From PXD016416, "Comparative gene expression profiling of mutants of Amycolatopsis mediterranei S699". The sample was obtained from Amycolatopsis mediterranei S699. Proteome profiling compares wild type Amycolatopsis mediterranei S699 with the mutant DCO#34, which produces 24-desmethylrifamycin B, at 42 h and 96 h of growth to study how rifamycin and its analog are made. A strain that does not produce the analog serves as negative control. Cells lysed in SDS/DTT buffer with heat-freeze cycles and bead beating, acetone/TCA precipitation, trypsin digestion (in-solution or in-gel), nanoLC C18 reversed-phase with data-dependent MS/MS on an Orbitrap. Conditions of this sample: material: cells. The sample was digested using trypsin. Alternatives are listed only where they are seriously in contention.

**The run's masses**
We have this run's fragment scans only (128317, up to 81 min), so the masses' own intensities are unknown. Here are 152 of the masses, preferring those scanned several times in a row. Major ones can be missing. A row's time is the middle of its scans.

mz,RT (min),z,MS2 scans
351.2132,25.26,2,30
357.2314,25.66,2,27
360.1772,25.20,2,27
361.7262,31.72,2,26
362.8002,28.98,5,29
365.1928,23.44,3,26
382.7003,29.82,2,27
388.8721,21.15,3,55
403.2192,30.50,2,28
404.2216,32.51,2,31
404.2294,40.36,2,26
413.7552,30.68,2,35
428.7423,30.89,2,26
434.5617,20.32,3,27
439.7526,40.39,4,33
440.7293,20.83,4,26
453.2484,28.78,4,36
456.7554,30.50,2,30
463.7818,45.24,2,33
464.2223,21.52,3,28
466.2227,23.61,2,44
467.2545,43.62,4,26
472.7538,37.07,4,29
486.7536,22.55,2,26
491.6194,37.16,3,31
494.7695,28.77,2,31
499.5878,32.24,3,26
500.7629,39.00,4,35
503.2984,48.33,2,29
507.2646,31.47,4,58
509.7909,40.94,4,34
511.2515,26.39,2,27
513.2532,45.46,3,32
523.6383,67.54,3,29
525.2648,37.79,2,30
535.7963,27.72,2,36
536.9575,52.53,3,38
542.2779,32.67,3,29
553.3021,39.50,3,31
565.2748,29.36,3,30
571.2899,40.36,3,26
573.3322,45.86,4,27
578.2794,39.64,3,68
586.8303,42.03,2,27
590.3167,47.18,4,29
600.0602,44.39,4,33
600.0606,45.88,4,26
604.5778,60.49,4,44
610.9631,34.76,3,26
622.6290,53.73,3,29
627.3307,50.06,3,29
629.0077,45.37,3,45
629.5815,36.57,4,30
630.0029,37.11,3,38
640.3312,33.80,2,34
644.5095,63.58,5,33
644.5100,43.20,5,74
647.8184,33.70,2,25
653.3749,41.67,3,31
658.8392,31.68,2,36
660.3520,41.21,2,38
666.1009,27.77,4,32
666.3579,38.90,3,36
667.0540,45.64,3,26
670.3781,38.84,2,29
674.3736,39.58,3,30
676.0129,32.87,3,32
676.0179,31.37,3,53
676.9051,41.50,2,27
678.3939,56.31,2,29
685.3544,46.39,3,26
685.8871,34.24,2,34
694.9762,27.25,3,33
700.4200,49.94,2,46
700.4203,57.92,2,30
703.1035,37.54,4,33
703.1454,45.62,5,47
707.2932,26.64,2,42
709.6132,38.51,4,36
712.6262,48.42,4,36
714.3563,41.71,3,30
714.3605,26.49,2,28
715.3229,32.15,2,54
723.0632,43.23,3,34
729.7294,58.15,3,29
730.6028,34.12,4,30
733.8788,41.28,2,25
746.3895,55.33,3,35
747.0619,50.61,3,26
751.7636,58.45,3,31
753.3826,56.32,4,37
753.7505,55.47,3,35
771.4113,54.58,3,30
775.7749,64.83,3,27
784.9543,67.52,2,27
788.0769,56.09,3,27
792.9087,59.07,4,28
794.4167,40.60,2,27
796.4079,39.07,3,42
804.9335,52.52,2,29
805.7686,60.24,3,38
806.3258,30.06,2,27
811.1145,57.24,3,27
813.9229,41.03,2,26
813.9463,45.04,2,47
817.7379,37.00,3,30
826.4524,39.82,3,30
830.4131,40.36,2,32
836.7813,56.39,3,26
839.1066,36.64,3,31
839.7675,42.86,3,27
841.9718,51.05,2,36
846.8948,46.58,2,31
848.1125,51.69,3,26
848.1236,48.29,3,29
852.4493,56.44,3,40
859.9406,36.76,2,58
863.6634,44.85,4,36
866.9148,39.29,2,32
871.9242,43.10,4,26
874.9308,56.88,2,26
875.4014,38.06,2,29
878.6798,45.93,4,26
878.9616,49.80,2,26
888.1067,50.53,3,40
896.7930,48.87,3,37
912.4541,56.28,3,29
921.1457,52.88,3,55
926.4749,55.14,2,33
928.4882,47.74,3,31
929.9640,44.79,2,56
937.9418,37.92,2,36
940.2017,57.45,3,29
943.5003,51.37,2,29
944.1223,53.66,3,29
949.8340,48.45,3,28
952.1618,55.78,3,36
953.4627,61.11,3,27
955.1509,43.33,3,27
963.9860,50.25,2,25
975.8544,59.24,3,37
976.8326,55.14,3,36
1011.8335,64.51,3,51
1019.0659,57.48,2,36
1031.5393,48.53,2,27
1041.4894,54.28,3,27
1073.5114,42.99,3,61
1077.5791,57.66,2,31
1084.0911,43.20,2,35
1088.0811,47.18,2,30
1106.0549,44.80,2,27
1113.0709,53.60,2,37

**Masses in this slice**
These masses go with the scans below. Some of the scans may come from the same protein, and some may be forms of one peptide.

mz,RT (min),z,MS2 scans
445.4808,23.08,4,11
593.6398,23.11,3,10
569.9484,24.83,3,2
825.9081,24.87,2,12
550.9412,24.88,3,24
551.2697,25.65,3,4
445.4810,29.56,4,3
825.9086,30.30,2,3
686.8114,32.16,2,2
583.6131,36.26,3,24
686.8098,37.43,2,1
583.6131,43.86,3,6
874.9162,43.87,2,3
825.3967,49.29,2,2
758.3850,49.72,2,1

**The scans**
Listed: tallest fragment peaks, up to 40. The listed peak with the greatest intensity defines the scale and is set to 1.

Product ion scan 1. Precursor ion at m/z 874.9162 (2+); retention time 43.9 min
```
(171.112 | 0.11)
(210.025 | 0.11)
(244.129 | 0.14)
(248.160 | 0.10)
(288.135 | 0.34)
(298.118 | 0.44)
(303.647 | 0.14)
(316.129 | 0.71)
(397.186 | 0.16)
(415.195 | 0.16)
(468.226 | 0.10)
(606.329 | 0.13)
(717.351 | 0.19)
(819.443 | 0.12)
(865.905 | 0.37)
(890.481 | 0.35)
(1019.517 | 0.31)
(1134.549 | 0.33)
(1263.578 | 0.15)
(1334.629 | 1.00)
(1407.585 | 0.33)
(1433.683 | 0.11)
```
ID: EWVAEDEAGRPNFTK
P(correct): 0.99
Source protein: Ketol-acid reductoisomerase (NADP(+)) (ilvC, A0A9R0NT84)
Peak assignments:
```
(171.112 | 0.11) int. VA
(210.025 | 0.11) n/a
(244.129 | 0.14) n/a
(248.160 | 0.10) y2
(288.135 | 0.34) a2
(298.118 | 0.44) b2-H2O
(303.647 | 0.14) n/a
(316.129 | 0.71) b2
(397.186 | 0.16) b3-H2O
(415.195 | 0.16) b3
(468.226 | 0.10) b4-H2O
(606.329 | 0.13) y5
(717.351 | 0.19) y13 2+
(819.443 | 0.12) y7
(865.905 | 0.37) prec-H2O 2+
(890.481 | 0.35) y8
(1019.517 | 0.31) y9
(1134.549 | 0.33) y10
(1263.578 | 0.15) y11
(1334.629 | 1.00) y12
(1407.585 | 0.33) n/a
(1433.683 | 0.11) y13
```

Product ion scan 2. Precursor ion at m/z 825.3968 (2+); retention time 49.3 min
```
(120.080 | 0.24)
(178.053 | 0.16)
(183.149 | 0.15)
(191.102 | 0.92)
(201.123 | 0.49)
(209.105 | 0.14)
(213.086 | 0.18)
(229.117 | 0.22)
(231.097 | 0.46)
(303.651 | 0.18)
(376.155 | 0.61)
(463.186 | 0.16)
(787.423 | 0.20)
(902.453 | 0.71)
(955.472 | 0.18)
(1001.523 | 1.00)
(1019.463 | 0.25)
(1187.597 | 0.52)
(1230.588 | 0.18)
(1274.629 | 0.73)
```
ID: DLM[Oxidation]SWVDRPITETA
P(correct): 0.99
Source protein: Ketol-acid reductoisomerase (NADP(+)) (ilvC, A0A9R0NT84)
Peak assignments:
```
(120.080 | 0.24) n/a
(178.053 | 0.16) n/a
(183.149 | 0.15) n/a
(191.102 | 0.92) y2
(201.123 | 0.49) a2
(209.105 | 0.14) n/a
(213.086 | 0.18) int. TE-H2O
(229.117 | 0.22) b2
(231.097 | 0.46) int. TE
(303.651 | 0.18) n/a
(376.155 | 0.61) b3
(463.186 | 0.16) b4
(787.423 | 0.20) y7
(902.453 | 0.71) y8
(955.472 | 0.18) n/a
(1001.523 | 1.00) y9
(1019.463 | 0.25) b8
(1187.597 | 0.52) y10
(1230.588 | 0.18) n/a
(1274.629 | 0.73) y11
```

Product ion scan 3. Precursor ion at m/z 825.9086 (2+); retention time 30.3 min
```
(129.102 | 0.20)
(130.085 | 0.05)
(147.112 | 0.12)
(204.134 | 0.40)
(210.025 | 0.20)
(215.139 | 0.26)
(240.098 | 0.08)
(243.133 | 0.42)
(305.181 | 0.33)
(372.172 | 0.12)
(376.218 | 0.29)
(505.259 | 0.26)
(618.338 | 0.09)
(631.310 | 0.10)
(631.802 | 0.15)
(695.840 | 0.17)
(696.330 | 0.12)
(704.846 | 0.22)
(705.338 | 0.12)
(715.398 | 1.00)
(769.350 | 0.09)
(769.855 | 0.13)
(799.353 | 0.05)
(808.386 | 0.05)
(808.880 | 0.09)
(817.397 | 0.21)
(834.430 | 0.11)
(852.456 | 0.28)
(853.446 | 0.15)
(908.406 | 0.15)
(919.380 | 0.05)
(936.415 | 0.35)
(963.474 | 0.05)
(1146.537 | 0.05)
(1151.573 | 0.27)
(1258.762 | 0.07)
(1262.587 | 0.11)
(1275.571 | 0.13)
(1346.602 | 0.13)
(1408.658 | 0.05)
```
ID: LEEQGNQHPIEATGK
P(correct): 0.99
Source protein: Ketol-acid reductoisomerase (NADP(+)) (ilvC, A0A9R0NT84)
Peak assignments:
```
(129.102 | 0.20) y1-H2O
(130.085 | 0.05) y1-NH3
(147.112 | 0.12) y1
(204.134 | 0.40) y2
(210.025 | 0.20) n/a
(215.139 | 0.26) a2
(240.098 | 0.08) n/a
(243.133 | 0.42) b2
(305.181 | 0.33) y3
(372.172 | 0.12) b3
(376.218 | 0.29) y4
(505.259 | 0.26) y5
(618.338 | 0.09) y6
(631.310 | 0.10) y12-H2O 2+
(631.802 | 0.15) y12-NH3 2+
(695.840 | 0.17) y13-H2O 2+
(696.330 | 0.12) y13-NH3 2+
(704.846 | 0.22) y13 2+
(705.338 | 0.12) n/a
(715.398 | 1.00) y7
(769.350 | 0.09) n/a
(769.855 | 0.13) n/a
(799.353 | 0.05) b7
(808.386 | 0.05) n/a
(808.880 | 0.09) n/a
(817.397 | 0.21) prec-NH3 2+
(834.430 | 0.11) y8-H2O
(852.456 | 0.28) y8
(853.446 | 0.15) n/a
(908.406 | 0.15) n/a
(919.380 | 0.05) b8-NH3
(936.415 | 0.35) b8
(963.474 | 0.05) y9-NH3
(1146.537 | 0.05) b10
(1151.573 | 0.27) y11
(1258.762 | 0.07) n/a
(1262.587 | 0.11) n/a
(1275.571 | 0.13) n/a
(1346.602 | 0.13) n/a
(1408.658 | 0.05) y13
```

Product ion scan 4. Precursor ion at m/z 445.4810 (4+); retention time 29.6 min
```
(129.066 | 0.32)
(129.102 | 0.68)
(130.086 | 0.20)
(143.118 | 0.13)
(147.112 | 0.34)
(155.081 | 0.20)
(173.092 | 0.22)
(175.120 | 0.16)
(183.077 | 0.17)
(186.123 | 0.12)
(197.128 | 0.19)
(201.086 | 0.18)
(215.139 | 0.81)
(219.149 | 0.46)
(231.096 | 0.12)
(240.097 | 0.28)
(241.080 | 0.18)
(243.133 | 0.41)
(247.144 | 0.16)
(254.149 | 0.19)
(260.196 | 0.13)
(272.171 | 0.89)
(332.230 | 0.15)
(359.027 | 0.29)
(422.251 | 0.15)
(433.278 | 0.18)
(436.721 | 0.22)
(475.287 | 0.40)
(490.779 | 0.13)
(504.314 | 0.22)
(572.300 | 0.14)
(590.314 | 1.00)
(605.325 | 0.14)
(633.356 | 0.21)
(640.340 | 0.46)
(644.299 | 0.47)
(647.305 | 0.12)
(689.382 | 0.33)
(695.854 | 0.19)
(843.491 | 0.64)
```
Relative to scan 3, this peptide measures about 128.09 Da heavier. Recurring here: that scan's b2 and y1. Moved by the same mass: that scan's y2 to 332.230 (y3 here), y3 to 433.278 (y4 here), y4 to 504.314 (y5 here), y5 to 633.356 (y6 here), y7 to 843.491 (y8 here).
ID: LEEQGNQHPIEATGKK
P(correct): 0.99
Source protein: Ketol-acid reductoisomerase (NADP(+)) (ilvC, A0A9R0NT84)
Peak assignments:
```
(129.066 | 0.32) n/a
(129.102 | 0.68) y1-H2O
(130.086 | 0.20) y1-NH3
(143.118 | 0.13) n/a
(147.112 | 0.34) y1
(155.081 | 0.20) n/a
(173.092 | 0.22) n/a
(175.120 | 0.16) n/a
(183.077 | 0.17) n/a
(186.123 | 0.12) n/a
(197.128 | 0.19) n/a
(201.086 | 0.18) n/a
(215.139 | 0.81) a2
(219.149 | 0.46) n/a
(231.096 | 0.12) n/a
(240.097 | 0.28) n/a
(241.080 | 0.18) n/a
(243.133 | 0.41) b2
(247.144 | 0.16) n/a
(254.149 | 0.19) n/a
(260.196 | 0.13) n/a
(272.171 | 0.89) n/a
(332.230 | 0.15) y3
(359.027 | 0.29) n/a
(422.251 | 0.15) y8 2+
(433.278 | 0.18) y4
(436.721 | 0.22) n/a
(475.287 | 0.40) n/a
(490.779 | 0.13) y9 2+
(504.314 | 0.22) y5
(572.300 | 0.14) n/a
(590.314 | 1.00) n/a
(605.325 | 0.14) n/a
(633.356 | 0.21) y6
(640.340 | 0.46) y12 2+
(644.299 | 0.47) n/a
(647.305 | 0.12) n/a
(689.382 | 0.33) n/a
(695.854 | 0.19) y13-NH3 2+
(843.491 | 0.64) y8
```

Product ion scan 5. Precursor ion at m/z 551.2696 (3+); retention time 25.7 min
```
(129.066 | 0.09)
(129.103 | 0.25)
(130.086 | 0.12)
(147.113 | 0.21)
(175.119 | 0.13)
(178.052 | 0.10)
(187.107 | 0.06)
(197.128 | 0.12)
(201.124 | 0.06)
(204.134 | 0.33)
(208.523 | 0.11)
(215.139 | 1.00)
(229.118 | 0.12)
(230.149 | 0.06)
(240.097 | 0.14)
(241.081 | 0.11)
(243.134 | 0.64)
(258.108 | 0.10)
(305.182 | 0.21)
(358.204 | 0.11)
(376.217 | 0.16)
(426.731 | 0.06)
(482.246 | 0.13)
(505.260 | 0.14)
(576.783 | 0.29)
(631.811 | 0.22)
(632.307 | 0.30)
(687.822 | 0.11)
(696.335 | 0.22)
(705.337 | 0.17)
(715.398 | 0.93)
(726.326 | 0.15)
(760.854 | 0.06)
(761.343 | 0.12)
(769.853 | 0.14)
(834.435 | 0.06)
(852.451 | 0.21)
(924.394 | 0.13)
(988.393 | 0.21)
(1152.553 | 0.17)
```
Relative to scan 3, the neutral mass is about 0.98 Da heavier. Recurring here: that scan's b2, y1, y2, y3, y4, y5, y7 and y8. Moved by the same mass, divided by the ion's charge: that scan's y11 to 1152.553, y13 2+ to 705.337.
ID: LEEQGN[Deamidated]QHPIEATGK
P(correct): 0.80
Close rivals: LEEQGNQ[Deamidated]HPIEATGK (confidence 0.15)
Source protein: Ketol-acid reductoisomerase (NADP(+)) (ilvC, A0A9R0NT84)
Peak assignments, taking the likeliest candidate:
```
(129.066 | 0.09) n/a
(129.103 | 0.25) y1-H2O
(130.086 | 0.12) y1-NH3
(147.113 | 0.21) y1
(175.119 | 0.13) n/a
(178.052 | 0.10) n/a
(187.107 | 0.06) y2-NH3
(197.128 | 0.12) n/a
(201.124 | 0.06) n/a
(204.134 | 0.33) y2
(208.523 | 0.11) n/a
(215.139 | 1.00) a2
(229.118 | 0.12) n/a
(230.149 | 0.06) n/a
(240.097 | 0.14) int. EQ-H2O
(241.081 | 0.11) n/a
(243.134 | 0.64) b2
(258.108 | 0.10) int. EQ
(305.182 | 0.21) y3
(358.204 | 0.11) y7 2+
(376.217 | 0.16) y4
(426.731 | 0.06) y8 2+
(482.246 | 0.13) y9-NH3 2+
(505.260 | 0.14) y5
(576.783 | 0.29) y11 2+
(631.811 | 0.22) y12-H2O 2+
(632.307 | 0.30) y12-NH3 2+
(687.822 | 0.11) n/a
(696.335 | 0.22) y13-H2O 2+
(705.337 | 0.17) y13 2+
(715.398 | 0.93) y7
(726.326 | 0.15) n/a
(760.854 | 0.06) y14-H2O 2+
(761.343 | 0.12) y14-NH3 2+
(769.853 | 0.14) y14 2+
(834.435 | 0.06) y8-H2O
(852.451 | 0.21) y8
(924.394 | 0.13) n/a
(988.393 | 0.21) n/a
(1152.553 | 0.17) y11
```

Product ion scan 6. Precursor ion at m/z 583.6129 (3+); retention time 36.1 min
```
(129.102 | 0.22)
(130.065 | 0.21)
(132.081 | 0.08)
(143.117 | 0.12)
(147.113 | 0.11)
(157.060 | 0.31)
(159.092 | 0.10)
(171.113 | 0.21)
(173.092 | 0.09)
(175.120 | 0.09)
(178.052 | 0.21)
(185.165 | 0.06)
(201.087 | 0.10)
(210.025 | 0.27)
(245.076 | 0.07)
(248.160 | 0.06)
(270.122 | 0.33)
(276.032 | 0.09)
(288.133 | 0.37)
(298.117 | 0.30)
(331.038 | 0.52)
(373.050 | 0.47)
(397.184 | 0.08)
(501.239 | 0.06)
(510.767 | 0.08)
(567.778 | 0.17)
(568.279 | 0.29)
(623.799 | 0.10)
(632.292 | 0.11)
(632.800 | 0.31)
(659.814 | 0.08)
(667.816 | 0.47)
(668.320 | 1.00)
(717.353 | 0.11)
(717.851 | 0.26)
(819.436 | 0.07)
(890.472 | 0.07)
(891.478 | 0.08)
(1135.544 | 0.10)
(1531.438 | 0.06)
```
Same neutral mass as scan 1, at another charge, but 8 min earlier. The peaks in common include that scan's y2, y7, y8 and y13 2+.
ID: EWVAEDEAGRPNFTK
P(correct): 0.99
Source protein: Ketol-acid reductoisomerase (NADP(+)) (ilvC, A0A9R0NT84)
Peak assignments:
```
(129.102 | 0.22) y1-H2O
(130.065 | 0.21) n/a
(132.081 | 0.08) n/a
(143.117 | 0.12) n/a
(147.113 | 0.11) y1
(157.060 | 0.31) n/a
(159.092 | 0.10) immonium W
(171.113 | 0.21) n/a
(173.092 | 0.09) n/a
(175.120 | 0.09) n/a
(178.052 | 0.21) n/a
(185.165 | 0.06) n/a
(201.087 | 0.10) n/a
(210.025 | 0.27) n/a
(245.076 | 0.07) n/a
(248.160 | 0.06) y2
(270.122 | 0.33) n/a
(276.032 | 0.09) n/a
(288.133 | 0.37) a2
(298.117 | 0.30) b2-H2O
(331.038 | 0.52) n/a
(373.050 | 0.47) n/a
(397.184 | 0.08) b3-H2O
(501.239 | 0.06) n/a
(510.767 | 0.08) n/a
(567.778 | 0.17) y10 2+
(568.279 | 0.29) n/a
(623.799 | 0.10) y11-NH3 2+
(632.292 | 0.11) y11 2+
(632.800 | 0.31) n/a
(659.814 | 0.08) n/a
(667.816 | 0.47) y12 2+
(668.320 | 1.00) n/a
(717.353 | 0.11) y13 2+
(717.851 | 0.26) n/a
(819.436 | 0.07) y7
(890.472 | 0.07) y8
(891.478 | 0.08) n/a
(1135.544 | 0.10) n/a
(1531.438 | 0.06) n/a
```

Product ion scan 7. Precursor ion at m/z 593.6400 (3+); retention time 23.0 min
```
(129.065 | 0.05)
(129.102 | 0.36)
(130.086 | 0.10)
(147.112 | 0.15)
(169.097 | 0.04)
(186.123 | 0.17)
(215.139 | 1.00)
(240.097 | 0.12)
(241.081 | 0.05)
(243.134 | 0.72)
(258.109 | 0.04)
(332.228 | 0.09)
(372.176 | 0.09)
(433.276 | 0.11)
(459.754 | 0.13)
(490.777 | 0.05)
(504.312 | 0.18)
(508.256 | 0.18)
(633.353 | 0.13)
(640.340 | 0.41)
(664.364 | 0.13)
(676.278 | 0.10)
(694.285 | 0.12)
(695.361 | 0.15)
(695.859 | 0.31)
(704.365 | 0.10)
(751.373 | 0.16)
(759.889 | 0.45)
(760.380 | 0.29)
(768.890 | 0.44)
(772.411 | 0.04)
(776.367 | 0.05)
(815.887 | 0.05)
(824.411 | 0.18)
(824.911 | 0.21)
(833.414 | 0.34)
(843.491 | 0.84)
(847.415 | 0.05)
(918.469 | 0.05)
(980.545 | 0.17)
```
The same neutral mass as scan 4, at another charge, but 7 min earlier. Recurring here: scan 4's y1, y3, y4, y5, y6, y8, y9 2+ and y12 2+.
ID: LEEQGNQHPIEATGKK
P(correct): 0.99
Source protein: Ketol-acid reductoisomerase (NADP(+)) (ilvC, A0A9R0NT84)
Peak assignments:
```
(129.065 | 0.05) n/a
(129.102 | 0.36) y1-H2O
(130.086 | 0.10) y1-NH3
(147.112 | 0.15) y1
(169.097 | 0.04) n/a
(186.123 | 0.17) int. GK
(215.139 | 1.00) a2
(240.097 | 0.12) int. EQ-H2O
(241.081 | 0.05) n/a
(243.134 | 0.72) b2
(258.109 | 0.04) int. EQ
(332.228 | 0.09) y3
(372.176 | 0.09) b3
(433.276 | 0.11) y4
(459.754 | 0.13) n/a
(490.777 | 0.05) y9 2+
(504.312 | 0.18) y5
(508.256 | 0.18) n/a
(633.353 | 0.13) y6
(640.340 | 0.41) y12 2+
(664.364 | 0.13) n/a
(676.278 | 0.10) n/a
(694.285 | 0.12) n/a
(695.361 | 0.15) y13-H2O 2+
(695.859 | 0.31) y13-NH3 2+
(704.365 | 0.10) y13 2+
(751.373 | 0.16) n/a
(759.889 | 0.45) y14-H2O 2+
(760.380 | 0.29) y14-NH3 2+
(768.890 | 0.44) y14 2+
(772.411 | 0.04) n/a
(776.367 | 0.05) n/a
(815.887 | 0.05) n/a
(824.411 | 0.18) y15-H2O 2+
(824.911 | 0.21) y15-H2O 2+ isotope
(833.414 | 0.34) y15 2+
(843.491 | 0.84) y8
(847.415 | 0.05) n/a
(918.469 | 0.05) n/a
(980.545 | 0.17) y9
```

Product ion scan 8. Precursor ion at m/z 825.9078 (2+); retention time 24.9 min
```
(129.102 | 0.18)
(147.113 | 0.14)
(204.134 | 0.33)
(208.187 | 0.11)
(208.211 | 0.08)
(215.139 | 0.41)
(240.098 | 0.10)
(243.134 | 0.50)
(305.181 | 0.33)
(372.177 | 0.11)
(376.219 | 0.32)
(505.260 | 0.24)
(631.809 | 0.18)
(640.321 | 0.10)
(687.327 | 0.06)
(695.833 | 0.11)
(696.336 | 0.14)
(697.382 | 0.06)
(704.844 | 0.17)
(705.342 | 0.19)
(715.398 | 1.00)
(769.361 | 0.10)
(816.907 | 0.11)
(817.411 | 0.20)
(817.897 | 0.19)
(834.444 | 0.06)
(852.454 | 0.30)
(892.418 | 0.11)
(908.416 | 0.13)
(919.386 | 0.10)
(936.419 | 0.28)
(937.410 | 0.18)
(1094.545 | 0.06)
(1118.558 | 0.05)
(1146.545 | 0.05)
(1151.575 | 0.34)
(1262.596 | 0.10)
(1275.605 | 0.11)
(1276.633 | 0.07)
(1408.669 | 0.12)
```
The same precursor as scan 3, but 5 min earlier. Shared peaks include that scan's y3, y4, y5, y7, y8, y11, y13 and y13 2+.
ID: LEEQGNQHPIEATGK
P(correct): 0.99
Source protein: Ketol-acid reductoisomerase (NADP(+)) (ilvC, A0A9R0NT84)
Peak assignments:
```
(129.102 | 0.18) y1-H2O
(147.113 | 0.14) y1
(204.134 | 0.33) y2
(208.187 | 0.11) n/a
(208.211 | 0.08) n/a
(215.139 | 0.41) a2
(240.098 | 0.10) n/a
(243.134 | 0.50) b2
(305.181 | 0.33) y3
(372.177 | 0.11) b3
(376.219 | 0.32) y4
(505.260 | 0.24) y5
(631.809 | 0.18) y12-NH3 2+
(640.321 | 0.10) y12 2+
(687.327 | 0.06) n/a
(695.833 | 0.11) y13-H2O 2+
(696.336 | 0.14) y13-NH3 2+
(697.382 | 0.06) y7-H2O
(704.844 | 0.17) y13 2+
(705.342 | 0.19) y13 2+ isotope
(715.398 | 1.00) y7
(769.361 | 0.10) y14 2+
(816.907 | 0.11) prec-H2O 2+
(817.411 | 0.20) prec-H2O 2+ isotope
(817.897 | 0.19) n/a
(834.444 | 0.06) y8-H2O
(852.454 | 0.30) y8
(892.418 | 0.11) n/a
(908.416 | 0.13) a8
(919.386 | 0.10) b8-NH3
(936.419 | 0.28) b8
(937.410 | 0.18) n/a
(1094.545 | 0.06) y10
(1118.558 | 0.05) a10
(1146.545 | 0.05) b10
(1151.575 | 0.34) y11
(1262.596 | 0.10) y12-NH3
(1275.605 | 0.11) b11
(1276.633 | 0.07) n/a
(1408.669 | 0.12) y13
```

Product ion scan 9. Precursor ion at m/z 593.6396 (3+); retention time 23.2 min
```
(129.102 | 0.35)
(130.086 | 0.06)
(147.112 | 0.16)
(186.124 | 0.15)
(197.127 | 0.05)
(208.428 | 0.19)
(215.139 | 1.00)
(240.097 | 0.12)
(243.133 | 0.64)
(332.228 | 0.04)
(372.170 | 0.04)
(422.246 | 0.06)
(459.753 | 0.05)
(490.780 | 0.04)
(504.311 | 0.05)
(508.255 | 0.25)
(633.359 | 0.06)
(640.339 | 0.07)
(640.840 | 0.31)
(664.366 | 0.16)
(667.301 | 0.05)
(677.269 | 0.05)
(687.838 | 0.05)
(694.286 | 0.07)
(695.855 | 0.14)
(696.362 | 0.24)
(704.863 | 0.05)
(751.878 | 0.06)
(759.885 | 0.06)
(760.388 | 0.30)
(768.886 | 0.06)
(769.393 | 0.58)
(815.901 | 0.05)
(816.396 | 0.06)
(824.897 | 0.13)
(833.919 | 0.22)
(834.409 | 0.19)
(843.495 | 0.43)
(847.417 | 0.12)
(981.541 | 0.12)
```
The same precursor as scan 7 and at about the same time. Shared peaks include scan 7's y1, y3, y5, y6, y8, y9 2+, y12 2+ and y14 2+.
ID: LEEQGNQHPIEATGKK
P(correct): 0.99
Source protein: Ketol-acid reductoisomerase (NADP(+)) (ilvC, A0A9R0NT84)
Peak assignments:
```
(129.102 | 0.35) y1-H2O
(130.086 | 0.06) y1-NH3
(147.112 | 0.16) y1
(186.124 | 0.15) int. GK
(197.127 | 0.05) n/a
(208.428 | 0.19) n/a
(215.139 | 1.00) a2
(240.097 | 0.12) n/a
(243.133 | 0.64) b2
(332.228 | 0.04) y3
(372.170 | 0.04) b3
(422.246 | 0.06) y8 2+
(459.753 | 0.05) n/a
(490.780 | 0.04) y9 2+
(504.311 | 0.05) y5
(508.255 | 0.25) n/a
(633.359 | 0.06) y6
(640.339 | 0.07) y12 2+
(640.840 | 0.31) n/a
(664.366 | 0.16) n/a
(667.301 | 0.05) n/a
(677.269 | 0.05) n/a
(687.838 | 0.05) n/a
(694.286 | 0.07) n/a
(695.855 | 0.14) y13-NH3 2+
(696.362 | 0.24) n/a
(704.863 | 0.05) n/a
(751.878 | 0.06) n/a
(759.885 | 0.06) y14-H2O 2+
(760.388 | 0.30) y14-NH3 2+
(768.886 | 0.06) y14 2+
(769.393 | 0.58) n/a
(815.901 | 0.05) n/a
(816.396 | 0.06) n/a
(824.897 | 0.13) y15-NH3 2+
(833.919 | 0.22) n/a
(834.409 | 0.19) n/a
(843.495 | 0.43) y8
(847.417 | 0.12) n/a
(981.541 | 0.12) n/a
```

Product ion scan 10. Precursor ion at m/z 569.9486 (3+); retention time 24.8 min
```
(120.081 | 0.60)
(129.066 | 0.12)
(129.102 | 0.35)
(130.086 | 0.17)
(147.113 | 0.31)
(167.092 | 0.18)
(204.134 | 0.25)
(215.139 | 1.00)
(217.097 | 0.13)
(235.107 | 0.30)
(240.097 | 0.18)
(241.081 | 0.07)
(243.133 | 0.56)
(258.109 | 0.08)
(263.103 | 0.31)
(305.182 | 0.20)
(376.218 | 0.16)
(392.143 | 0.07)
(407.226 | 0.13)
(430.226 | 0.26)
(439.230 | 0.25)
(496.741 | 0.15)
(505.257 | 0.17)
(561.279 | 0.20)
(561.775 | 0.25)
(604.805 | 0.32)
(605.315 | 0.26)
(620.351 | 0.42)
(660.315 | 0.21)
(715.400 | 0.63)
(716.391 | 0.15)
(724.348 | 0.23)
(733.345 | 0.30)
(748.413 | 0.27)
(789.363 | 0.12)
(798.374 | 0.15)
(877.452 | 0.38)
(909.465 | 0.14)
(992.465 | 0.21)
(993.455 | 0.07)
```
Compared with scan 3, this peptide measures about 57.02 Da heavier. Shared peaks include that scan's b2, y1, y2, y3, y4, y5 and y7. Shifted by that mass, divided by the ion's charge: scan 3's y8 to 909.465, y13 2+ to 733.345.
ID: LEEQGNQH[Carbamidomethyl]PIEATGK
P(correct): 0.90
Source protein: Ketol-acid reductoisomerase (NADP(+)) (ilvC, A0A9R0NT84)
Peak assignments:
```
(120.081 | 0.60) n/a
(129.066 | 0.12) n/a
(129.102 | 0.35) y1-H2O
(130.086 | 0.17) y1-NH3
(147.113 | 0.31) y1
(167.092 | 0.18) n/a
(204.134 | 0.25) y2
(215.139 | 1.00) a2
(217.097 | 0.13) n/a
(235.107 | 0.30) n/a
(240.097 | 0.18) int. EQ-H2O
(241.081 | 0.07) n/a
(243.133 | 0.56) b2
(258.109 | 0.08) int. EQ
(263.103 | 0.31) n/a
(305.182 | 0.20) y3
(376.218 | 0.16) y4
(392.143 | 0.07) n/a
(407.226 | 0.13) n/a
(430.226 | 0.26) n/a
(439.230 | 0.25) n/a
(496.741 | 0.15) n/a
(505.257 | 0.17) y5
(561.279 | 0.20) n/a
(561.775 | 0.25) n/a
(604.805 | 0.32) y11 2+
(605.315 | 0.26) n/a
(620.351 | 0.42) n/a
(660.315 | 0.21) y12-NH3 2+
(715.400 | 0.63) y7
(716.391 | 0.15) n/a
(724.348 | 0.23) y13-H2O 2+
(733.345 | 0.30) y13 2+
(748.413 | 0.27) n/a
(789.363 | 0.12) y14-NH3 2+
(798.374 | 0.15) n/a
(877.452 | 0.38) n/a
(909.465 | 0.14) y8
(992.465 | 0.21) n/a
(993.455 | 0.07) n/a
```

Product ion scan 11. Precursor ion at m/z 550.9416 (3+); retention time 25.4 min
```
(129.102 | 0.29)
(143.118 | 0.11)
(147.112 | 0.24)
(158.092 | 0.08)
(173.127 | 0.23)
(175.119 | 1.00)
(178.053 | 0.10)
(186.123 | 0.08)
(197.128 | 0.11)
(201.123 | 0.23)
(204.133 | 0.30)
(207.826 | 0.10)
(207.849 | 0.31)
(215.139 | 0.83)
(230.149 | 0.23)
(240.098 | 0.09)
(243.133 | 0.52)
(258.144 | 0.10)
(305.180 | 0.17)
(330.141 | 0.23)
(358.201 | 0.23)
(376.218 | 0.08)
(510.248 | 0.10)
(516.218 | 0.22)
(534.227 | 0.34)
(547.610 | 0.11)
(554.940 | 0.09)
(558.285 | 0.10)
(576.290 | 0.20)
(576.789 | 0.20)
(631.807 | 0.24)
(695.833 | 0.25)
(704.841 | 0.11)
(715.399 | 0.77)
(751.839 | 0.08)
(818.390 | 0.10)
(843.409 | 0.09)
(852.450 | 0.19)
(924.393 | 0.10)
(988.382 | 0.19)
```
Same neutral mass as scan 3, in a different charge state, but 5 min earlier. Recurring here: that scan's b2, y1, y2, y3, y4, y7, y8 and y13 2+.
ID: LEEQGNQHPIEATGK
P(correct): 0.99
Source protein: Ketol-acid reductoisomerase (NADP(+)) (ilvC, A0A9R0NT84)
Peak assignments:
```
(129.102 | 0.29) y1-H2O
(143.118 | 0.11) n/a
(147.112 | 0.24) y1
(158.092 | 0.08) n/a
(173.127 | 0.23) n/a
(175.119 | 1.00) n/a
(178.053 | 0.10) n/a
(186.123 | 0.08) y2-H2O
(197.128 | 0.11) n/a
(201.123 | 0.23) n/a
(204.133 | 0.30) y2
(207.826 | 0.10) n/a
(207.849 | 0.31) n/a
(215.139 | 0.83) a2
(230.149 | 0.23) n/a
(240.098 | 0.09) n/a
(243.133 | 0.52) b2
(258.144 | 0.10) n/a
(305.180 | 0.17) y3
(330.141 | 0.23) n/a
(358.201 | 0.23) y7 2+
(376.218 | 0.08) y4
(510.248 | 0.10) n/a
(516.218 | 0.22) n/a
(534.227 | 0.34) n/a
(547.610 | 0.11) n/a
(554.940 | 0.09) n/a
(558.285 | 0.10) n/a
(576.290 | 0.20) y11 2+
(576.789 | 0.20) y11 2+ isotope
(631.807 | 0.24) y12-NH3 2+
(695.833 | 0.25) y13-H2O 2+
(704.841 | 0.11) y13 2+
(715.399 | 0.77) y7
(751.839 | 0.08) n/a
(818.390 | 0.10) n/a
(843.409 | 0.09) n/a
(852.450 | 0.19) y8
(924.393 | 0.10) n/a
(988.382 | 0.19) n/a
```

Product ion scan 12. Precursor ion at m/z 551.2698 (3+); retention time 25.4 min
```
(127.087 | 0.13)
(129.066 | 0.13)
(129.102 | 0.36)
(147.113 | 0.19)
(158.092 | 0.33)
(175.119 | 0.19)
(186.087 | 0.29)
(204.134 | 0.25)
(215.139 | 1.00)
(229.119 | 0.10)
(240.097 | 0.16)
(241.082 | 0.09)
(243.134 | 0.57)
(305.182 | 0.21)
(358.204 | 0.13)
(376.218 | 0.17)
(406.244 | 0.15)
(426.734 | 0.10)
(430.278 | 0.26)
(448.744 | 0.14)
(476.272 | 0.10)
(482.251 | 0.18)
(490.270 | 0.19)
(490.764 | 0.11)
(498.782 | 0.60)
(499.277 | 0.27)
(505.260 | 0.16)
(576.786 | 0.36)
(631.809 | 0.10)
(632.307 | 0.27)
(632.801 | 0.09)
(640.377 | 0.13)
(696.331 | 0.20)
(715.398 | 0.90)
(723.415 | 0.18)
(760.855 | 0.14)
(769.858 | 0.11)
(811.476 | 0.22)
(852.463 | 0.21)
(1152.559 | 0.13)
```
Relative to scan 11, the neutral mass is about 0.98 Da heavier. The peaks in common include scan 11's b2, y1, y2, y3, y4, y7, y7 2+ and y8. Moved by the same mass, divided by the ion's charge: that scan's y11 2+ to 576.786.
ID: LEEQGN[Deamidated]QHPIEATGK
P(correct): 0.95
Source protein: Ketol-acid reductoisomerase (NADP(+)) (ilvC, A0A9R0NT84)
Peak assignments:
```
(127.087 | 0.13) n/a
(129.066 | 0.13) n/a
(129.102 | 0.36) y1-H2O
(147.113 | 0.19) y1
(158.092 | 0.33) int. QG-CO
(175.119 | 0.19) n/a
(186.087 | 0.29) int. QG
(204.134 | 0.25) y2
(215.139 | 1.00) a2
(229.119 | 0.10) n/a
(240.097 | 0.16) n/a
(241.082 | 0.09) n/a
(243.134 | 0.57) b2
(305.182 | 0.21) y3
(358.204 | 0.13) y7 2+
(376.218 | 0.17) y4
(406.244 | 0.15) n/a
(426.734 | 0.10) y8 2+
(430.278 | 0.26) n/a
(448.744 | 0.14) n/a
(476.272 | 0.10) n/a
(482.251 | 0.18) y9-NH3 2+
(490.270 | 0.19) n/a
(490.764 | 0.11) y9 2+
(498.782 | 0.60) n/a
(499.277 | 0.27) n/a
(505.260 | 0.16) y5
(576.786 | 0.36) y11 2+
(631.809 | 0.10) y12-H2O 2+
(632.307 | 0.27) y12-NH3 2+
(632.801 | 0.09) n/a
(640.377 | 0.13) n/a
(696.331 | 0.20) y13-H2O 2+
(715.398 | 0.90) y7
(723.415 | 0.18) n/a
(760.855 | 0.14) y14-H2O 2+
(769.858 | 0.11) y14 2+
(811.476 | 0.22) n/a
(852.463 | 0.21) y8
(1152.559 | 0.13) y11
```

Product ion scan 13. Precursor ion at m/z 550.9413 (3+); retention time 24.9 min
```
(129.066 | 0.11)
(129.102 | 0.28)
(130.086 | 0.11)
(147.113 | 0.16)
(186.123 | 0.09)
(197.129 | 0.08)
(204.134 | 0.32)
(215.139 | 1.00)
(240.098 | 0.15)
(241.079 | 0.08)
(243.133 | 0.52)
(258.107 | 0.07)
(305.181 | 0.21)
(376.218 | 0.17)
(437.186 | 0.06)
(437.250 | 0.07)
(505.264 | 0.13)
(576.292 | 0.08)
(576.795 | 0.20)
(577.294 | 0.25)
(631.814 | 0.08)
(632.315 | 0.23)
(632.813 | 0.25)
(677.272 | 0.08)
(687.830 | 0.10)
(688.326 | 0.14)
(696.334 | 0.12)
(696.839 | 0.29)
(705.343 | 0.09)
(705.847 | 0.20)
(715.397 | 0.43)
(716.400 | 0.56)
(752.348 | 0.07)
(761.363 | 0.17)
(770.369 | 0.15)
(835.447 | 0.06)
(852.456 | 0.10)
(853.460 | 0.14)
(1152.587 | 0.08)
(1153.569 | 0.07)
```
Same neutral mass as scan 3, in a different charge state, but 5 min earlier. Shared peaks include that scan's b2, y1, y2, y3, y4, y5, y7 and y8.
ID: LEEQGNQHPIEATGK
P(correct): 0.99
Source protein: Ketol-acid reductoisomerase (NADP(+)) (ilvC, A0A9R0NT84)
Peak assignments:
```
(129.066 | 0.11) n/a
(129.102 | 0.28) y1-H2O
(130.086 | 0.11) y1-NH3
(147.113 | 0.16) y1
(186.123 | 0.09) y2-H2O
(197.129 | 0.08) n/a
(204.134 | 0.32) y2
(215.139 | 1.00) a2
(240.098 | 0.15) int. EQ-H2O
(241.079 | 0.08) n/a
(243.133 | 0.52) b2
(258.107 | 0.07) int. EQ
(305.181 | 0.21) y3
(376.218 | 0.17) y4
(437.186 | 0.06) int. GNQH
(437.250 | 0.07) n/a
(505.264 | 0.13) y5
(576.292 | 0.08) y11 2+
(576.795 | 0.20) n/a
(577.294 | 0.25) n/a
(631.814 | 0.08) y12-NH3 2+
(632.315 | 0.23) n/a
(632.813 | 0.25) n/a
(677.272 | 0.08) n/a
(687.830 | 0.10) n/a
(688.326 | 0.14) n/a
(696.334 | 0.12) y13-NH3 2+
(696.839 | 0.29) n/a
(705.343 | 0.09) n/a
(705.847 | 0.20) n/a
(715.397 | 0.43) y7
(716.400 | 0.56) n/a
(752.348 | 0.07) n/a
(761.363 | 0.17) n/a
(770.369 | 0.15) n/a
(835.447 | 0.06) n/a
(852.456 | 0.10) y8
(853.460 | 0.14) n/a
(1152.587 | 0.08) n/a
(1153.569 | 0.07) n/a
```

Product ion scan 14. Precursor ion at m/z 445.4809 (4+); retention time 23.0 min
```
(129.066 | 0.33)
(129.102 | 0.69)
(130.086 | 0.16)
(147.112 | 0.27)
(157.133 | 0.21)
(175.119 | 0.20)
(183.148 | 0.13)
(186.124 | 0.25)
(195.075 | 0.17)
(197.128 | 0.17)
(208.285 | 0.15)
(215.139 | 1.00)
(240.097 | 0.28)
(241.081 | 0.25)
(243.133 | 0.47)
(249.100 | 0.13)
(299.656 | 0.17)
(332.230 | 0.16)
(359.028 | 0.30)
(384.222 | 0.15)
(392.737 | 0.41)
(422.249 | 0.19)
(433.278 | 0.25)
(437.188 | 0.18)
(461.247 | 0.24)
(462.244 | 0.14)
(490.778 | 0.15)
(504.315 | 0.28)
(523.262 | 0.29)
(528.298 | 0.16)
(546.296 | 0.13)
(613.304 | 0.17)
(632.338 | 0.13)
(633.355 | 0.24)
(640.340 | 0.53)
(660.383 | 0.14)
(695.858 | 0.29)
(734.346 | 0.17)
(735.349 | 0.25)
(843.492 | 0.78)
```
The same precursor as scan 4, but 7 min earlier. Recurring here: that scan's y3, y4, y5, y6, y8, y8 2+, y9 2+ and y12 2+.
ID: LEEQGNQHPIEATGKK
P(correct): 0.99
Source protein: Ketol-acid reductoisomerase (NADP(+)) (ilvC, A0A9R0NT84)
Peak assignments:
```
(129.066 | 0.33) n/a
(129.102 | 0.69) y1-H2O
(130.086 | 0.16) y1-NH3
(147.112 | 0.27) y1
(157.133 | 0.21) n/a
(175.119 | 0.20) n/a
(183.148 | 0.13) n/a
(186.124 | 0.25) int. GK
(195.075 | 0.17) n/a
(197.128 | 0.17) n/a
(208.285 | 0.15) n/a
(215.139 | 1.00) a2
(240.097 | 0.28) n/a
(241.081 | 0.25) n/a
(243.133 | 0.47) b2
(249.100 | 0.13) n/a
(299.656 | 0.17) n/a
(332.230 | 0.16) y3
(359.028 | 0.30) n/a
(384.222 | 0.15) n/a
(392.737 | 0.41) n/a
(422.249 | 0.19) y8 2+
(433.278 | 0.25) y4
(437.188 | 0.18) int. GNQH
(461.247 | 0.24) n/a
(462.244 | 0.14) n/a
(490.778 | 0.15) y9 2+
(504.315 | 0.28) y5
(523.262 | 0.29) n/a
(528.298 | 0.16) n/a
(546.296 | 0.13) y10-NH3 2+
(613.304 | 0.17) n/a
(632.338 | 0.13) n/a
(633.355 | 0.24) y6
(640.340 | 0.53) y12 2+
(660.383 | 0.14) n/a
(695.858 | 0.29) y13-NH3 2+
(734.346 | 0.17) n/a
(735.349 | 0.25) n/a
(843.492 | 0.78) y8
```

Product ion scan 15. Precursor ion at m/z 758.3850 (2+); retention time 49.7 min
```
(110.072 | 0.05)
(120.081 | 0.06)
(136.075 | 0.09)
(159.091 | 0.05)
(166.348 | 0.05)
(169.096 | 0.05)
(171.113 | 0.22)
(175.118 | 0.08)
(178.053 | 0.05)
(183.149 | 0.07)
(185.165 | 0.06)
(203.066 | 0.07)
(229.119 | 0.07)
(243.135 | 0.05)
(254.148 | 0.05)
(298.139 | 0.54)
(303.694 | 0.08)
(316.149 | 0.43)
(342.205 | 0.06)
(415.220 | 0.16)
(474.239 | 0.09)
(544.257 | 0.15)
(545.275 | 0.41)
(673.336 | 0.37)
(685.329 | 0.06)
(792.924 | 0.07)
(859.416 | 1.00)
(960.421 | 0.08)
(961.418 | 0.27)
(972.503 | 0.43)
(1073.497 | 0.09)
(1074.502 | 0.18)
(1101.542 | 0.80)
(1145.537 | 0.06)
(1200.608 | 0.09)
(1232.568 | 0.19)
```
ID: DSLVEIWQANAGGR
P(correct): 0.99
Source protein: Protocatechuate 3,4-dioxygenase, beta subunit (RAM_09440, A0A9R0U789)
Peak assignments:
```
(110.072 | 0.05) n/a
(120.081 | 0.06) n/a
(136.075 | 0.09) n/a
(159.091 | 0.05) immonium W
(166.348 | 0.05) n/a
(169.096 | 0.05) n/a
(171.113 | 0.22) n/a
(175.118 | 0.08) y1
(178.053 | 0.05) n/a
(183.149 | 0.07) n/a
(185.165 | 0.06) n/a
(203.066 | 0.07) b2
(229.119 | 0.07) int. VE
(243.135 | 0.05) int. EI
(254.148 | 0.05) n/a
(298.139 | 0.54) b3-H2O
(303.694 | 0.08) n/a
(316.149 | 0.43) b3
(342.205 | 0.06) n/a
(415.220 | 0.16) b4
(474.239 | 0.09) y5
(544.257 | 0.15) b5
(545.275 | 0.41) y6
(673.336 | 0.37) y7
(685.329 | 0.06) n/a
(792.924 | 0.07) n/a
(859.416 | 1.00) y8
(960.421 | 0.08) n/a
(961.418 | 0.27) n/a
(972.503 | 0.43) y9
(1073.497 | 0.09) n/a
(1074.502 | 0.18) n/a
(1101.542 | 0.80) y10
(1145.537 | 0.06) n/a
(1200.608 | 0.09) y11
(1232.568 | 0.19) n/a
```

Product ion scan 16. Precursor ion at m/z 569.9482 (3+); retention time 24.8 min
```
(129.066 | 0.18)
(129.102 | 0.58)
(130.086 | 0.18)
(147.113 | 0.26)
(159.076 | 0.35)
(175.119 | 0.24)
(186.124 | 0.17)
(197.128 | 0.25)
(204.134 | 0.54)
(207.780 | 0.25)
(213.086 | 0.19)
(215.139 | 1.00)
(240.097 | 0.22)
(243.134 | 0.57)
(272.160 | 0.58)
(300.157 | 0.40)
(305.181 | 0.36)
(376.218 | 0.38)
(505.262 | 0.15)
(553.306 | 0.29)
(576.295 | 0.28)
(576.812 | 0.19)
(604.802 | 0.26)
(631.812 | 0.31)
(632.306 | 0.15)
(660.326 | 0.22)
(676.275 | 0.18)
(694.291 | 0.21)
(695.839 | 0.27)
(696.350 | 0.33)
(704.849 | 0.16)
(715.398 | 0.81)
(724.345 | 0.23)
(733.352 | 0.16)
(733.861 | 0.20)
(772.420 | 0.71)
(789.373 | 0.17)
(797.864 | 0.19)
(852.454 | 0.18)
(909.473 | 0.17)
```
The same precursor as scan 10 and at about the same time. Recurring here: scan 10's y2, y3, y4, y5, y7, y8, y11 2+ and y13 2+.
ID: LEEQGNQH[Carbamidomethyl]PIEATGK
P(correct): 0.55
Close rivals: LEE[Carbamidomethyl]QGNQHPIEATGK (confidence 0.10)
Source protein: Ketol-acid reductoisomerase (NADP(+)) (ilvC, A0A9R0NT84), if the peptide is right
Peak assignments, taking the likeliest candidate:
```
(129.066 | 0.18) n/a
(129.102 | 0.58) y1-H2O
(130.086 | 0.18) y1-NH3
(147.113 | 0.26) y1
(159.076 | 0.35) int. TG
(175.119 | 0.24) n/a
(186.124 | 0.17) y2-H2O
(197.128 | 0.25) n/a
(204.134 | 0.54) y2
(207.780 | 0.25) n/a
(213.086 | 0.19) n/a
(215.139 | 1.00) a2
(240.097 | 0.22) n/a
(243.134 | 0.57) b2
(272.160 | 0.58) n/a
(300.157 | 0.40) n/a
(305.181 | 0.36) y3
(376.218 | 0.38) y4
(505.262 | 0.15) y5
(553.306 | 0.29) n/a
(576.295 | 0.28) y10 2+
(576.812 | 0.19) n/a
(604.802 | 0.26) y11 2+
(631.812 | 0.31) n/a
(632.306 | 0.15) n/a
(660.326 | 0.22) y12-NH3 2+
(676.275 | 0.18) n/a
(694.291 | 0.21) n/a
(695.839 | 0.27) n/a
(696.350 | 0.33) n/a
(704.849 | 0.16) n/a
(715.398 | 0.81) y7
(724.345 | 0.23) y13-H2O 2+
(733.352 | 0.16) y13 2+
(733.861 | 0.20) y13 2+ isotope
(772.420 | 0.71) n/a
(789.373 | 0.17) n/a
(797.864 | 0.19) n/a
(852.454 | 0.18) n/a
(909.473 | 0.17) y8
```

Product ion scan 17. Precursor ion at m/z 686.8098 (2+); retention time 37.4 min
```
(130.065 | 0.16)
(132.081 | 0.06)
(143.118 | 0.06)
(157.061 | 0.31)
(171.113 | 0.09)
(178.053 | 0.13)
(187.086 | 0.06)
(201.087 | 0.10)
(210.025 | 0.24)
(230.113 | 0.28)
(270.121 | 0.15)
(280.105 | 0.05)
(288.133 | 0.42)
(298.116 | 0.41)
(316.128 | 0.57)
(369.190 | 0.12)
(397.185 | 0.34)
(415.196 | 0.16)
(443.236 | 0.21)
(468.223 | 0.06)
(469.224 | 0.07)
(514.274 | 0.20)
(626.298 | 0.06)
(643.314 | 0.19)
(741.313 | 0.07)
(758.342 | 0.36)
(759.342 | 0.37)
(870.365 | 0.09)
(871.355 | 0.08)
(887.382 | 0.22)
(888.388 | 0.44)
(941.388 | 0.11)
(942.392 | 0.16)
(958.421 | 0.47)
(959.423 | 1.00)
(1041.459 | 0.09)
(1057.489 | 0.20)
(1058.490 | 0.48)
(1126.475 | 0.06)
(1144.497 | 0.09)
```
Compared with scan 1, this peptide measures about 376.21 Da lighter. Shared peaks include scan 1's b2 and b3. Moved by the same mass: scan 1's y5 to 230.113 (y2 here), y7 to 443.236 (y4 here), y8 to 514.274 (y5 here), y9 to 643.314 (y6 here), y10 to 758.342 (y7 here).
ID: EWVAEDEAGRPN
P(correct): 0.99
Source protein: Ketol-acid reductoisomerase (NADP(+)) (ilvC, A0A9R0NT84)
Peak assignments:
```
(130.065 | 0.16) n/a
(132.081 | 0.06) n/a
(143.118 | 0.06) int. VA-CO
(157.061 | 0.31) n/a
(171.113 | 0.09) int. VA
(178.053 | 0.13) n/a
(187.086 | 0.06) n/a
(201.087 | 0.10) int. AE
(210.025 | 0.24) n/a
(230.113 | 0.28) y2
(270.121 | 0.15) n/a
(280.105 | 0.05) n/a
(288.133 | 0.42) a2
(298.116 | 0.41) b2-H2O
(316.128 | 0.57) b2
(369.190 | 0.12) y3-NH3
(397.185 | 0.34) b3-H2O
(415.196 | 0.16) b3
(443.236 | 0.21) y4
(468.223 | 0.06) b4-H2O
(469.224 | 0.07) n/a
(514.274 | 0.20) y5
(626.298 | 0.06) n/a
(643.314 | 0.19) y6
(741.313 | 0.07) y7-NH3
(758.342 | 0.36) y7
(759.342 | 0.37) n/a
(870.365 | 0.09) y8-NH3
(871.355 | 0.08) n/a
(887.382 | 0.22) y8
(888.388 | 0.44) n/a
(941.388 | 0.11) y9-NH3
(942.392 | 0.16) n/a
(958.421 | 0.47) y9
(959.423 | 1.00) n/a
(1041.459 | 0.09) n/a
(1057.489 | 0.20) y10
(1058.490 | 0.48) n/a
(1126.475 | 0.06) b10-NH3
(1144.497 | 0.09) n/a
```

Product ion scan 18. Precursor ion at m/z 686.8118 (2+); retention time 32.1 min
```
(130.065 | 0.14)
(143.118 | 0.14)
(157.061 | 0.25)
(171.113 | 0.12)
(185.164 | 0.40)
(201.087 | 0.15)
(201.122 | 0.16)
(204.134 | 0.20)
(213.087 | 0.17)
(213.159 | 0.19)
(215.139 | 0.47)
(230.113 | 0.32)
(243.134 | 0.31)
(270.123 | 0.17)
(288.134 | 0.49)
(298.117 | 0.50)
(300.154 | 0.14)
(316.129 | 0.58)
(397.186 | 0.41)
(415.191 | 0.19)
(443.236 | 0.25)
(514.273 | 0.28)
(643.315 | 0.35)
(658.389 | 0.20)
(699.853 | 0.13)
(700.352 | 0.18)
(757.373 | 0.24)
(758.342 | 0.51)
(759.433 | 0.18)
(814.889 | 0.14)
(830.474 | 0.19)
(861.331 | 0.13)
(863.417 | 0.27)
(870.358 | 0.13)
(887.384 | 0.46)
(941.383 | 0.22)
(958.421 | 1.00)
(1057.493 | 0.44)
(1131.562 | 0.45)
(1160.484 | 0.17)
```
The same precursor as scan 17, but 5 min earlier. Recurring here: scan 17's y2, y4, y5, y6, y7, y8, y9 and y10.
ID: EWVAEDEAGRPN
P(correct): 0.99
Source protein: Ketol-acid reductoisomerase (NADP(+)) (ilvC, A0A9R0NT84)
Peak assignments:
```
(130.065 | 0.14) n/a
(143.118 | 0.14) int. VA-CO
(157.061 | 0.25) n/a
(171.113 | 0.12) int. VA
(185.164 | 0.40) n/a
(201.087 | 0.15) int. AE
(201.122 | 0.16) n/a
(204.134 | 0.20) n/a
(213.087 | 0.17) y2-NH3
(213.159 | 0.19) n/a
(215.139 | 0.47) n/a
(230.113 | 0.32) y2
(243.134 | 0.31) n/a
(270.123 | 0.17) n/a
(288.134 | 0.49) a2
(298.117 | 0.50) b2-H2O
(300.154 | 0.14) int. VAE
(316.129 | 0.58) b2
(397.186 | 0.41) b3-H2O
(415.191 | 0.19) n/a
(443.236 | 0.25) y4
(514.273 | 0.28) y5
(643.315 | 0.35) y6
(658.389 | 0.20) n/a
(699.853 | 0.13) n/a
(700.352 | 0.18) n/a
(757.373 | 0.24) n/a
(758.342 | 0.51) y7
(759.433 | 0.18) n/a
(814.889 | 0.14) n/a
(830.474 | 0.19) n/a
(861.331 | 0.13) n/a
(863.417 | 0.27) n/a
(870.358 | 0.13) y8-NH3
(887.384 | 0.46) y8
(941.383 | 0.22) n/a
(958.421 | 1.00) y9
(1057.493 | 0.44) y10
(1131.562 | 0.45) n/a
(1160.484 | 0.17) n/a
```

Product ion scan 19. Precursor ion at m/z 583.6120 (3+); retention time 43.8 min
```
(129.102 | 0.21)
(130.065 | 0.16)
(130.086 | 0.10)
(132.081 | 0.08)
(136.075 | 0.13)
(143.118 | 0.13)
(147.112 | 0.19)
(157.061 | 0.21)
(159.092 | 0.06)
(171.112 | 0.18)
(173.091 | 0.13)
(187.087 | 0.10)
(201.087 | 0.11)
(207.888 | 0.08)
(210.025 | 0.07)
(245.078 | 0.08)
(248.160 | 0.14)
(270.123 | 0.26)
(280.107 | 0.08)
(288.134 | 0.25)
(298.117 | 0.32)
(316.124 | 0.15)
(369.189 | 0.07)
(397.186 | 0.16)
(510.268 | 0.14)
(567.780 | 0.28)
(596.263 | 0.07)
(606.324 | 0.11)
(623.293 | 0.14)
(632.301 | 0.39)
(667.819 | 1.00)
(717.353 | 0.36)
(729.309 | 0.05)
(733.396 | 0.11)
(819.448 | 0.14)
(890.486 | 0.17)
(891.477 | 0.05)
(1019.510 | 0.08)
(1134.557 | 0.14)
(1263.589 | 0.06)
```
The same precursor as scan 6, but 8 min later. Recurring here: scan 6's y1, y2, y7, y8, y10 2+, y11 2+, y12 2+ and y13 2+.
ID: EWVAEDEAGRPNFTK
P(correct): 0.99
Source protein: Ketol-acid reductoisomerase (NADP(+)) (ilvC, A0A9R0NT84)
Peak assignments:
```
(129.102 | 0.21) y1-H2O
(130.065 | 0.16) n/a
(130.086 | 0.10) y1-NH3
(132.081 | 0.08) n/a
(136.075 | 0.13) n/a
(143.118 | 0.13) int. VA-CO
(147.112 | 0.19) y1
(157.061 | 0.21) n/a
(159.092 | 0.06) immonium W
(171.112 | 0.18) int. VA
(173.091 | 0.13) int. AE-CO
(187.087 | 0.10) n/a
(201.087 | 0.11) int. AE
(207.888 | 0.08) n/a
(210.025 | 0.07) n/a
(245.078 | 0.08) int. ED
(248.160 | 0.14) y2
(270.123 | 0.26) n/a
(280.107 | 0.08) n/a
(288.134 | 0.25) a2
(298.117 | 0.32) b2-H2O
(316.124 | 0.15) n/a
(369.189 | 0.07) n/a
(397.186 | 0.16) b3-H2O
(510.268 | 0.14) y9 2+
(567.780 | 0.28) y10 2+
(596.263 | 0.07) n/a
(606.324 | 0.11) y5
(623.293 | 0.14) y11-H2O 2+
(632.301 | 0.39) y11 2+
(667.819 | 1.00) y12 2+
(717.353 | 0.36) y13 2+
(729.309 | 0.05) n/a
(733.396 | 0.11) n/a
(819.448 | 0.14) y7
(890.486 | 0.17) y8
(891.477 | 0.05) n/a
(1019.510 | 0.08) n/a
(1134.557 | 0.14) y10
(1263.589 | 0.06) y11
```

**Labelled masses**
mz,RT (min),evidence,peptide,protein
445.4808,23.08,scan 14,LEEQGNQHPIEATGKK,ilvC
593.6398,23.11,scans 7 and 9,LEEQGNQHPIEATGKK,ilvC
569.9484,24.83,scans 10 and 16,LEEQGNQH[Carbamidomethyl]PIEATGK,ilvC
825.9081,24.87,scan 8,LEEQGNQHPIEATGK,ilvC
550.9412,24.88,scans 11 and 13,LEEQGNQHPIEATGK,ilvC
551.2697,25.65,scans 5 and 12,LEEQGN[Deamidated]QHPIEATGK,ilvC
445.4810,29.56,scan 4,LEEQGNQHPIEATGKK,ilvC
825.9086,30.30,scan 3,LEEQGNQHPIEATGK,ilvC
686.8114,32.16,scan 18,EWVAEDEAGRPN,ilvC
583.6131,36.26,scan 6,EWVAEDEAGRPNFTK,ilvC
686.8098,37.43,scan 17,EWVAEDEAGRPN,ilvC
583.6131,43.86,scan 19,EWVAEDEAGRPNFTK,ilvC
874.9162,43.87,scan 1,EWVAEDEAGRPNFTK,ilvC
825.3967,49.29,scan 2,DLM[Oxidation]SWVDRPITETA,ilvC
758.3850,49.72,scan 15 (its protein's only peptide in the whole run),DSLVEIWQANAGGR,"Protocatechuate 3,4-dioxygenase, beta subunit (A0A9R0U789) (rests on one peptide)"

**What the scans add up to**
- Scans 1, 2, 3, 4, 5, 6, 7, 8, 9, 10, 11, 12, 13, 14, 17, 18 and 19: 5 peptides of Ketol-acid reductoisomerase (NADP(+)) (ilvC, A0A9R0NT84). These scans cover residues 291-321 and 324-337 of its 337 residues. Scan 16 may belong here too.